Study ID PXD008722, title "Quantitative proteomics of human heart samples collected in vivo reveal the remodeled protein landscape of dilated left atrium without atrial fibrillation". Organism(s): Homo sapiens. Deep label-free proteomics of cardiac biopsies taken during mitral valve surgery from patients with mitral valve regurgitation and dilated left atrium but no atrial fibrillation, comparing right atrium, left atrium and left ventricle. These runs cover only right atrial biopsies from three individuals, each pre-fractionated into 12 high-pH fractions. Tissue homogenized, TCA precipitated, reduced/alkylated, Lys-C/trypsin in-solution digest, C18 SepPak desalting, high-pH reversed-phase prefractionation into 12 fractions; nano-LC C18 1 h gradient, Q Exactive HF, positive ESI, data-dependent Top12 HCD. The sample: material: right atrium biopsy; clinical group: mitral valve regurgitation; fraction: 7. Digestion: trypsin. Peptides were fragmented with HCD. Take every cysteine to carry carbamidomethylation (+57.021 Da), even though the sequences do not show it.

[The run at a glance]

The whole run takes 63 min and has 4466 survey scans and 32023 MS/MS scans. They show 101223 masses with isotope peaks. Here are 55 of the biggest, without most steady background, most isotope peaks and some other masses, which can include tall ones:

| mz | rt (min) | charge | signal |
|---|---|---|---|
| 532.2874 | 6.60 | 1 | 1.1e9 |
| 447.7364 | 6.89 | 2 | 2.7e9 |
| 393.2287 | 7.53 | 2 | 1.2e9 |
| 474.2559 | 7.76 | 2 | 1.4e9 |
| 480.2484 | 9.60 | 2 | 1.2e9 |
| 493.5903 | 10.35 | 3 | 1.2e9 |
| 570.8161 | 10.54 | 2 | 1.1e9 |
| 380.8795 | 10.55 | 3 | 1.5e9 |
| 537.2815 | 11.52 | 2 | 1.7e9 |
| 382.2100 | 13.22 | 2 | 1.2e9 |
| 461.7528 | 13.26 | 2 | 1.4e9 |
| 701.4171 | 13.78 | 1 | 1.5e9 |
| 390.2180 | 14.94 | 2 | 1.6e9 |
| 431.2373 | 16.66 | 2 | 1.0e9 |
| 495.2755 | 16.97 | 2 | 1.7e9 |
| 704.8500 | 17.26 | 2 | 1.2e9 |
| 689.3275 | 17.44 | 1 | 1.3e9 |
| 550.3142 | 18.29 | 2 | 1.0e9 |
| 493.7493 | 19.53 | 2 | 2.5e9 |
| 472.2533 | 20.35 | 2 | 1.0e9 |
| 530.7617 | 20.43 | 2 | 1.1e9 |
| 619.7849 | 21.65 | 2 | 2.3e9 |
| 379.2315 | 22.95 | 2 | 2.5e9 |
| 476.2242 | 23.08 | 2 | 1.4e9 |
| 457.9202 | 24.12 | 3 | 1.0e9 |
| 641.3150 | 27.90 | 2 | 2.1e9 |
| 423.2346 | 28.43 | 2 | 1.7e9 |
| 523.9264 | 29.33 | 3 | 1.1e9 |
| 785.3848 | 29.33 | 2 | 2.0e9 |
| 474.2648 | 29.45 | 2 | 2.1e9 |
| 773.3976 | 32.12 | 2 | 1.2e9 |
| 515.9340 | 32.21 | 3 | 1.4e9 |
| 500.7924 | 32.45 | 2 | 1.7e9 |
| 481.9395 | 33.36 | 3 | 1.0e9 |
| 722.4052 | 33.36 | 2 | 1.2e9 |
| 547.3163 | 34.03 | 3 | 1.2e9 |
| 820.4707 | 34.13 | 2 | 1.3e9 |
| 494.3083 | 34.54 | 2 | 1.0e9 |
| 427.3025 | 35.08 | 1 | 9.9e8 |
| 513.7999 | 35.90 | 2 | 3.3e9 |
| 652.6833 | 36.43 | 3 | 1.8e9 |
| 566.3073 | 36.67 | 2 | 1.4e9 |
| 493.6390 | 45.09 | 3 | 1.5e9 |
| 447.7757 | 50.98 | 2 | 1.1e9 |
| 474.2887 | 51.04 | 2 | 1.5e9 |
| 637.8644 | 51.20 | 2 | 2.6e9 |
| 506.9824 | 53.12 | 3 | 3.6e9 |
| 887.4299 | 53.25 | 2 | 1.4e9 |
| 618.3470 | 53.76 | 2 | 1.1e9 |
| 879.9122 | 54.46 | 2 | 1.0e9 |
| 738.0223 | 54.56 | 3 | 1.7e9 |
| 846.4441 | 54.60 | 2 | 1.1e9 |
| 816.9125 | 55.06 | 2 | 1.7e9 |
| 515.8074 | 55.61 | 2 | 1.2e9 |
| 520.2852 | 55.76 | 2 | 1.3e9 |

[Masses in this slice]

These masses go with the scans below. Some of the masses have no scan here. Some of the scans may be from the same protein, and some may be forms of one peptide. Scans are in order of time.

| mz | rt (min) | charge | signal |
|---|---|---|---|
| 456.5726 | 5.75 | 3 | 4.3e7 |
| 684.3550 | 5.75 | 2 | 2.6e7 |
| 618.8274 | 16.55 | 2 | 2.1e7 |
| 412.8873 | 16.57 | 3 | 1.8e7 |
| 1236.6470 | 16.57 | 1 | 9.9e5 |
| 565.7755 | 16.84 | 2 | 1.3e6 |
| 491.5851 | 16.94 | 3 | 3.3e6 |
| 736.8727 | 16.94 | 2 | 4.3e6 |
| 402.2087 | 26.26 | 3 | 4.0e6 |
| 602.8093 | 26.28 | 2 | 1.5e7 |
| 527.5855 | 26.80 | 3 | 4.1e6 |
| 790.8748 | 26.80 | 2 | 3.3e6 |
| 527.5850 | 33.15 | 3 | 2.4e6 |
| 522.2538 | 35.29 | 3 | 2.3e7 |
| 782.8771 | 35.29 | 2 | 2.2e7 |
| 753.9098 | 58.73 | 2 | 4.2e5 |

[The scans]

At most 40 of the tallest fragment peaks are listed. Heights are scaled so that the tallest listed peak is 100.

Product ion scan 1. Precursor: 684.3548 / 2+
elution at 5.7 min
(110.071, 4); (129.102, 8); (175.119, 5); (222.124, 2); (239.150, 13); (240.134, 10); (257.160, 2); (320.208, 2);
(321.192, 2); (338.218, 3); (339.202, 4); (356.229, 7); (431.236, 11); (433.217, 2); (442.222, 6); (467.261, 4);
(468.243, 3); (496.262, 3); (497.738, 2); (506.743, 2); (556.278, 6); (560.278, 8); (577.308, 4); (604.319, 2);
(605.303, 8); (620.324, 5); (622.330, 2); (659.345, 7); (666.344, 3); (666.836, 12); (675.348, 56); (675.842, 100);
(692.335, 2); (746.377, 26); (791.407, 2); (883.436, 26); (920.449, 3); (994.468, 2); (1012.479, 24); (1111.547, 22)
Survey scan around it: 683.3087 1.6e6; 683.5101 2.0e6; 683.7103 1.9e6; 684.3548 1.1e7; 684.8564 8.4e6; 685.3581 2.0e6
Assignments: 175.119 (y1 +R) | 431.236 (y4 +GAQ) | 560.278 (y5 +E) | 659.345 (y6 +V) | 746.377 (y7 +S) | 883.436 (y8 +H) | 442.222 (y8^2) | 1012.479 (y9 +E) | 506.743 (y9^2) | 1111.547 (y10 +V) | 556.278 (y10^2) | 620.324 (y11^2 +K) | 257.160 (b2 +QK) | 356.229 (b3 +V) | 622.330 (b5 +EH) | 433.217 (y8-H2O^2) | 994.468 (y9-H2O) | 497.738 (y9-H2O^2) | 239.150 (b2-H2O) | 240.134 (b2-NH3) | 338.218 (b3-H2O) | 339.202 (b3-NH3) | 467.261 (b4-H2O) | 468.243 (b4-NH3) | 604.319 (b5-H2O) | 605.303 (b5-NH3) | 692.335 (b6-NH3) | 791.407 (b7-NH3) | 920.449 (b8-NH3) | 675.348 (parent-H2O^2) | 675.842 (parent-NH3^2) | 110.071 (imm. H)
Match: QKVEHSVEGAQR
Estimated probability: 0.99

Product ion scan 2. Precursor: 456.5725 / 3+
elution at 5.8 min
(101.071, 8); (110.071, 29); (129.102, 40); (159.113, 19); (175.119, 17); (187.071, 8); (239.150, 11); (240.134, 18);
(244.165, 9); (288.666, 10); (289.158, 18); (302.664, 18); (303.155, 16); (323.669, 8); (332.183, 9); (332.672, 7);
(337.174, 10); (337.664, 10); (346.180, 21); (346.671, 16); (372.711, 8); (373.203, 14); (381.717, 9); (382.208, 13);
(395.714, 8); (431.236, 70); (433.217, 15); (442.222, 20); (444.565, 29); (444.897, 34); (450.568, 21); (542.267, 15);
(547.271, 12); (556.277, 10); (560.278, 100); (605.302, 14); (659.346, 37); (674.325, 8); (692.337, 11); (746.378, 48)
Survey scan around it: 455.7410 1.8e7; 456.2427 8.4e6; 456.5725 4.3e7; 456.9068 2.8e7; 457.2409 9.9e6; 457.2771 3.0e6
The same neutral mass as scan 1, at another charge and at about the same time. The peaks in common include that scan's y1, y4, y5, y6, y7, y8^2 and y10^2.
Assignments: 175.119 (y1 +R) | 431.236 (y4 +GAQ) | 560.278 (y5 +E) | 659.346 (y6 +V) | 746.378 (y7 +S) | 442.222 (y8^2 +H) | 556.277 (y10^2 +VE) | 542.267 (y5-H2O) | 433.217 (y8-H2O^2) | 547.271 (y10-H2O^2) | 239.150 (b2-H2O) | 240.134 (b2-NH3) | 605.302 (b5-NH3) | 302.664 (b5-H2O^2) | 303.155 (b5-NH3^2) | 692.337 (b6-NH3) | 346.180 (b6-H2O^2) | 346.671 (b6-NH3^2) | 395.714 (b7-H2O^2) | 101.071 (a1) | 450.568 (parent-H2O^3) | 187.071 (EG internal) | 110.071 (imm. H)
Match: QKVEHSVEGAQR
Estimated probability: 0.99

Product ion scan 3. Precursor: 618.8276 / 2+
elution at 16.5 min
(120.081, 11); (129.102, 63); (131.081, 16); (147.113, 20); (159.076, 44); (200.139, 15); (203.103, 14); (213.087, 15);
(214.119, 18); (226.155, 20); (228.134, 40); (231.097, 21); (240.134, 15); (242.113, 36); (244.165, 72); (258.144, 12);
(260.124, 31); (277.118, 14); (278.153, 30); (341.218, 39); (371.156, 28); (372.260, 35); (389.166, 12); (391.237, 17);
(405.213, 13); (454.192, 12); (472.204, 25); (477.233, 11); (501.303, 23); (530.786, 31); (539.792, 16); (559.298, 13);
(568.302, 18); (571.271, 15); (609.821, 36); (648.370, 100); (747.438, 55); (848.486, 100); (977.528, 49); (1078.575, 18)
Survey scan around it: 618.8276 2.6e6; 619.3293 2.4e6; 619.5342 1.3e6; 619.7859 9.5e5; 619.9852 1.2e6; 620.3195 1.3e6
Assignments: 147.113 (y1 +K) | 244.165 (y2 +P) | 372.260 (y3 +K) | 501.303 (y4 +E) | 648.370 (y5 +F) | 747.438 (y6 +V) | 848.486 (y7 +T) | 977.528 (y8 +E) | 1078.575 (y9 +T) | 539.792 (y9^2) | 568.302 (y10^2 +G) | 159.076 (b2 +TG) | 260.124 (b3 +T) | 389.166 (b4 +E) | 129.102 (y1-H2O) | 226.155 (y2-H2O) | 530.786 (y9-H2O^2) | 559.298 (y10-H2O^2) | 242.113 (b3-H2O) | 371.156 (b4-H2O) | 472.204 (b5-H2O) | 571.271 (b6-H2O) | 131.081 (a2) | 609.821 (parent-H2O^2) | 203.103 (TE-CO internal) | 213.087 (TE-H2O internal) | 231.097 (TE internal) | 240.134 (EK-H2O internal) | 258.144 (EK internal) | 277.118 (FE internal) | 405.213 (FEK internal) | 477.233 (ETVF internal) | 120.081 (imm. F)
Match: TGTETVFEKPK
Estimated probability: 0.99

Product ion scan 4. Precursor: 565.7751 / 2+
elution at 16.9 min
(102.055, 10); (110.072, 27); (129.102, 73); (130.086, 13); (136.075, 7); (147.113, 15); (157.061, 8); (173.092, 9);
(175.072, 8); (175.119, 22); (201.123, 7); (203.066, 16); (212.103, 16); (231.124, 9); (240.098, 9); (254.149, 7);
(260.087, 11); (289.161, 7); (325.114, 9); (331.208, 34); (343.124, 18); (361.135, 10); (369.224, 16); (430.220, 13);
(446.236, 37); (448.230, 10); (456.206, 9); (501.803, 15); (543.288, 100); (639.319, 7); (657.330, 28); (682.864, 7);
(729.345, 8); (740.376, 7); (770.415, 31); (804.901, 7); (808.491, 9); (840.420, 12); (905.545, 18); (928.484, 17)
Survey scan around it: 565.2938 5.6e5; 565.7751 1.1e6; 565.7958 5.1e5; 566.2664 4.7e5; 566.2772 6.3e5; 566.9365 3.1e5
Assignments: -
Match: none found

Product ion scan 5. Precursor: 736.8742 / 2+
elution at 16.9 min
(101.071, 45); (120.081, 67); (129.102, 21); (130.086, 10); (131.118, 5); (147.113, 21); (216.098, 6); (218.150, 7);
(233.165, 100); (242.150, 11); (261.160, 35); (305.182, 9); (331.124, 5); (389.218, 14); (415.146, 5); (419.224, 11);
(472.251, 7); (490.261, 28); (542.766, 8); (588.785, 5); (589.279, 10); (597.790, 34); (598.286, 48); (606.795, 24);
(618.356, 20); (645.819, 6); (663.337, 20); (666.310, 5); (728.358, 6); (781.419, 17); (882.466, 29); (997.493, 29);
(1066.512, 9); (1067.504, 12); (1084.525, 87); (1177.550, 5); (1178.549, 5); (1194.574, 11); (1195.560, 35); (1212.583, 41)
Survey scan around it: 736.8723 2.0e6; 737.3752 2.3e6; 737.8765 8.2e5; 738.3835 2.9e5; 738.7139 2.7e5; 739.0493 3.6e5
Assignments: 147.113 (y1 +K) | 218.150 (y2 +A) | 305.182 (y3 +S) | 419.224 (y4 +N) | 490.261 (y5 +A) | 618.356 (y6 +K) | 781.419 (y7 +Y) | 882.466 (y8 +T) | 997.493 (y9 +D) | 1084.525 (y10 +S) | 542.766 (y10^2) | 1212.583 (y11 +Q) | 606.795 (y11^2) | 663.337 (y12^2 +L) | 261.160 (b2 +FL) | 389.218 (b3 +Q) | 129.102 (y1-H2O) | 130.086 (y1-NH3) | 472.251 (y5-H2O) | 1066.512 (y10-H2O) | 1067.504 (y10-NH3) | 1194.574 (y11-H2O) | 1195.560 (y11-NH3) | 597.790 (y11-H2O^2) | 598.286 (y11-NH3^2) | 233.165 (a2) | 728.358 (parent-NH3^2) | 216.098 (QS internal) | 242.150 (LQ internal) | 331.124 (QSD internal) | 101.071 (imm. Q) | 120.081 (imm. F)
Match: FLQSDTYKANSAK
Estimated probability: 0.99

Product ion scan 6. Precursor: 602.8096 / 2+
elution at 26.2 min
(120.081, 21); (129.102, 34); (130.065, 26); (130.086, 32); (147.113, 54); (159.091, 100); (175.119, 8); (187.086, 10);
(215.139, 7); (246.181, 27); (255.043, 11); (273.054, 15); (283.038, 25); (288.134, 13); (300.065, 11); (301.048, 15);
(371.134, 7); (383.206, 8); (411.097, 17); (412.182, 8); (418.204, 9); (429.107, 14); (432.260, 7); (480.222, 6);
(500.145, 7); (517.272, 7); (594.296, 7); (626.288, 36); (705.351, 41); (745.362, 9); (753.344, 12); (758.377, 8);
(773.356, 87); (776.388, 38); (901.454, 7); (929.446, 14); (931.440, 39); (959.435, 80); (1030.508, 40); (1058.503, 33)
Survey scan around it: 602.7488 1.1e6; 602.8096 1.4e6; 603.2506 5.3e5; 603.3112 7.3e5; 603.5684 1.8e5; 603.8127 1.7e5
Assignments: 147.113 (y1 +K) | 246.181 (y2 +V) | 432.260 (y3 +W) | 383.206 (b3 +RPE) | 626.288 (b5 +NE) | 773.356 (b6 +F) | 959.435 (b7 +W) | 480.222 (b7^2) | 1058.503 (b8 +V) | 129.102 (y1-H2O) | 130.086 (y1-NH3) | 745.362 (a6) | 931.440 (a7) | 1030.508 (a8) | 594.296 (parent-NH3^2) | 120.081 (imm. F) | 159.091 (imm. W)
Match: RPENEFWVK
Estimated probability: 0.99

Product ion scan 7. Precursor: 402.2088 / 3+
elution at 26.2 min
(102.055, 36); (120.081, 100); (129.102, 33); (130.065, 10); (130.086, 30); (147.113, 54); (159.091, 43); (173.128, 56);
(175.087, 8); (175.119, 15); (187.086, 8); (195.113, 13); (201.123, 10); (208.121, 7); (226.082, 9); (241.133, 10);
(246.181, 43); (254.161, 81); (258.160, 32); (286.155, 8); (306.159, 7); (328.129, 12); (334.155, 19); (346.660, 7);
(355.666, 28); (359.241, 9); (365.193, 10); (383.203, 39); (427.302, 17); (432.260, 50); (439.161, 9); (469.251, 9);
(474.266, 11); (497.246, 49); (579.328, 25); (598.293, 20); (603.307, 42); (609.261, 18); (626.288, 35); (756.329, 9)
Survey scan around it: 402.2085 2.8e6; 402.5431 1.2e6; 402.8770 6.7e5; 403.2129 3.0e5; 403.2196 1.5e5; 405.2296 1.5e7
The same neutral mass as scan 6, in a different charge state and at about the same time. Shared peaks include scan 6's b3, b5, y1, y2 and y3.
Assignments: 147.113 (y1 +K) | 246.181 (y2 +V) | 432.260 (y3 +W) | 579.328 (y4 +F) | 254.161 (b2 +RP) | 383.203 (b3 +E) | 497.246 (b4 +N) | 626.288 (b5 +E) | 129.102 (y1-H2O) | 130.086 (y1-NH3) | 208.121 (y3-NH3^2) | 365.193 (b3-H2O) | 609.261 (b5-NH3) | 756.329 (b6-NH3) | 469.251 (a4) | 598.293 (a5) | 258.160 (WV-CO internal) | 286.155 (WV internal) | 306.159 (FW-CO internal) | 334.155 (FW internal) | 102.055 (imm. E) | 120.081 (imm. F) | 159.091 (imm. W)
Match: RPENEFWVK
Estimated probability: 0.99

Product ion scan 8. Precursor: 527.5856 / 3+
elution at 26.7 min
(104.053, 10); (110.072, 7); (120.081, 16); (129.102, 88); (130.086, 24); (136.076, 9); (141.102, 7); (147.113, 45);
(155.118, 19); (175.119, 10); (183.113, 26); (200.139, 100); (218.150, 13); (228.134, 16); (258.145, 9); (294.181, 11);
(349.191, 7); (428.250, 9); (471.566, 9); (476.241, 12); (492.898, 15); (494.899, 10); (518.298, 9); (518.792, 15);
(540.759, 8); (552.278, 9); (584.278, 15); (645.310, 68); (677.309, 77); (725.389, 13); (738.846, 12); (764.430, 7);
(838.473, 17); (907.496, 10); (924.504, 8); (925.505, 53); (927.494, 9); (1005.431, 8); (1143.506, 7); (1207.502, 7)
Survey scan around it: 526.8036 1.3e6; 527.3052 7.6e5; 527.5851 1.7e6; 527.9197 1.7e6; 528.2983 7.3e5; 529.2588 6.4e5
Assignments: 147.113 (y1 +K) | 218.150 (y2 +A) | 349.191 (y3 +M) | 476.241 (y8^2) | 540.759 (y9^2 +E) | 584.278 (y10^2 +S) | 677.309 (y12^2 +GE) | 228.134 (b2 +NL) | 129.102 (y1-H2O) | 130.086 (y1-NH3) | 552.278 (y10-CH4SO^2) | 645.310 (y12-CH4SO^2) | 200.139 (a2) | 104.053 (imm. M)
Match: NLGESEIRDAM[Oxidation]MAK
Estimated probability: 0.90
Alternative assignments: NLGESEIRDAMM[Oxidation]AK 0.05
These differ only in where the modification sits.

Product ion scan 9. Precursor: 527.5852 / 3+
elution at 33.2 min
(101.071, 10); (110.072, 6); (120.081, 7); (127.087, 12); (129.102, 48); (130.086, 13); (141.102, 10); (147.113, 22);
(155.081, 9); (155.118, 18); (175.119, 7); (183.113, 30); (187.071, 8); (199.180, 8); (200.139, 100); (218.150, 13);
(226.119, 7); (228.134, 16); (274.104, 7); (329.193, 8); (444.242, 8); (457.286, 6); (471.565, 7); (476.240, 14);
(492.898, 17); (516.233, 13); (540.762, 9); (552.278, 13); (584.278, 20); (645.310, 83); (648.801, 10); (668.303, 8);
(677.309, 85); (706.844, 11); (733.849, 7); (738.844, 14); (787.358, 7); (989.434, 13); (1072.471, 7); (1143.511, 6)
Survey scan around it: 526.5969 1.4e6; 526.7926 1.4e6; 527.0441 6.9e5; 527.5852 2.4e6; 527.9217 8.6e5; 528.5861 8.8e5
The same precursor as scan 8, but 6 min later. Recurring here: that scan's b2, y1, y2, y8^2, y9^2, y10^2 and y12^2.
Assignments: 147.113 (y1 +K) | 218.150 (y2 +A) | 476.240 (y8^2) | 540.762 (y9^2 +E) | 584.278 (y10^2 +S) | 648.801 (y11^2 +E) | 677.309 (y12^2 +G) | 733.849 (y13^2 +L) | 228.134 (b2 +NL) | 129.102 (y1-H2O) | 130.086 (y1-NH3) | 444.242 (y8-CH4SO^2) | 552.278 (y10-CH4SO^2) | 645.310 (y12-CH4SO^2) | 668.303 (y12-H2O^2) | 200.139 (a2) | 187.071 (GE internal) | 274.104 (GES internal)
Match: NLGESEIRDAM[Oxidation]MAK
Estimated probability: 0.55
Alternative assignments: NLGESEIRDAMM[Oxidation]AK 0.45
These differ only in where the modification sits.

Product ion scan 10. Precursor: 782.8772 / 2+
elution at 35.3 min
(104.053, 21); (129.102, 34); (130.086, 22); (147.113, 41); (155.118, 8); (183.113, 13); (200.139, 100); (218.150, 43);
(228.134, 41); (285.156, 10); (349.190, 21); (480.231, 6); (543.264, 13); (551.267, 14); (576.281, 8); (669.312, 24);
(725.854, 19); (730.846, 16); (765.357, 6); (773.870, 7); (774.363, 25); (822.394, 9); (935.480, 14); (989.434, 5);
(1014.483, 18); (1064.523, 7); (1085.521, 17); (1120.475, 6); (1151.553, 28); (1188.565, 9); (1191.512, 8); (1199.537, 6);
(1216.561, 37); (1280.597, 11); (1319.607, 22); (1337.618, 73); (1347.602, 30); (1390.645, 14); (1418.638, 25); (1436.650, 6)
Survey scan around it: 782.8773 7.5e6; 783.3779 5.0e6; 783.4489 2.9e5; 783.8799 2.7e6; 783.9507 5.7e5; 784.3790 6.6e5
Compared with scan 8, the neutral mass is about 16.00 Da lighter. The peaks in common include scan 8's b2, y1, y2 and y3. Shifted by that mass, divided by the ion's charge: that scan's y10^2 to 576.281, y12^2 to 669.312.
Assignments: 147.113 (y1 +K) | 218.150 (y2 +A) | 349.190 (y3 +M) | 480.231 (y4 +M) | 551.267 (y5 +A) | 822.394 (y7 +RD) | 935.480 (y8 +I) | 1064.523 (y9 +E) | 1151.553 (y10 +S) | 576.281 (y10^2) | 1280.597 (y11 +E) | 1337.618 (y12 +G) | 669.312 (y12^2) | 725.854 (y13^2 +L) | 228.134 (b2 +NL) | 285.156 (b3 +G) | 1014.483 (b9) | 1085.521 (b10 +A) | 543.264 (b10^2) | 1216.561 (b11 +M) | 1347.602 (b12 +M) | 1418.638 (b13 +A) | 129.102 (y1-H2O) | 130.086 (y1-NH3) | 1319.607 (y12-H2O) | 1199.537 (b11-NH3) | 200.139 (a2) | 1188.565 (a11) | 1390.645 (a13) | 773.870 (parent-H2O^2) | 774.363 (parent-NH3^2) | 104.053 (imm. M)
Match: NLGESEIRDAMMAK
Estimated probability: 0.99

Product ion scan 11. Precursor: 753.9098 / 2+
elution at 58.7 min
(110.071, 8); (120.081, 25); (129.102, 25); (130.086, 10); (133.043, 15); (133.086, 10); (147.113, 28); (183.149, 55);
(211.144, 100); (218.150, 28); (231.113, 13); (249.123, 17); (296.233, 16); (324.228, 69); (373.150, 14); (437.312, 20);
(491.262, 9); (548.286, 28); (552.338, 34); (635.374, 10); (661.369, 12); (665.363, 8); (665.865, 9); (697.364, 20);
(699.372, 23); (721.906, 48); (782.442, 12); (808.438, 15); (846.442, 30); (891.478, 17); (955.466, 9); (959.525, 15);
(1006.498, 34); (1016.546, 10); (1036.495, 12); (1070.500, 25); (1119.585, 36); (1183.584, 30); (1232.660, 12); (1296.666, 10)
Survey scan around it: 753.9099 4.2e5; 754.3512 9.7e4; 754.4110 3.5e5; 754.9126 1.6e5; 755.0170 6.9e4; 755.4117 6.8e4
Assignments: -
Match: unidentified

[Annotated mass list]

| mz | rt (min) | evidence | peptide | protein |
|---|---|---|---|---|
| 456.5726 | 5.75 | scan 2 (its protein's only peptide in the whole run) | QKVEHSVEGAQR | JPH2 (rests on one peptide) |
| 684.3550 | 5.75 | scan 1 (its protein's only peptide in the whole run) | QKVEHSVEGAQR | JPH2 (rests on one peptide) |
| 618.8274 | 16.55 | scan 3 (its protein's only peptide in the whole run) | TGTETVFEKPK | MUSTN1 (rests on one peptide) |
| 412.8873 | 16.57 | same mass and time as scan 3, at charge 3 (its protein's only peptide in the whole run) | TGTETVFEKPK | MUSTN1 (rests on one peptide) |
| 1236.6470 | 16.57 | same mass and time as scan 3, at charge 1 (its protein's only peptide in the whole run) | TGTETVFEKPK | MUSTN1 (rests on one peptide) |
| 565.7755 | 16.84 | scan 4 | unlabelled | - |
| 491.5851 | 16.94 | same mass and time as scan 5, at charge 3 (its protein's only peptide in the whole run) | FLQSDTYKANSAK | BCO2 (rests on one peptide) |
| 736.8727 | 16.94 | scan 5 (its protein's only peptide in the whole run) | FLQSDTYKANSAK | BCO2 (rests on one peptide) |
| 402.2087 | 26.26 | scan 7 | RPENEFWVK | TMLHE |
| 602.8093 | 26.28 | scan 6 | RPENEFWVK | TMLHE |
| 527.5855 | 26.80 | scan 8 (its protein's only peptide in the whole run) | NLGESEIRDAM[Oxidation]MAK (site uncertain) | PSMD6 (rests on one peptide) |
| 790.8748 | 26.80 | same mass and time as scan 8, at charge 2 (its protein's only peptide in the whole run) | NLGESEIRDAM[Oxidation]MAK (site uncertain) | PSMD6 (rests on one peptide) |
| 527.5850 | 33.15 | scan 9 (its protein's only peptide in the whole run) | NLGESEIRDAM[Oxidation]MAK (site uncertain) | PSMD6 (rests on one peptide) |
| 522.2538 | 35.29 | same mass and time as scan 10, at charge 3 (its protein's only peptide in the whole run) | NLGESEIRDAMMAK | PSMD6 (rests on one peptide) |
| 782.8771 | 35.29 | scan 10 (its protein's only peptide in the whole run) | NLGESEIRDAMMAK | PSMD6 (rests on one peptide) |
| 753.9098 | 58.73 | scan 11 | unlabelled | - |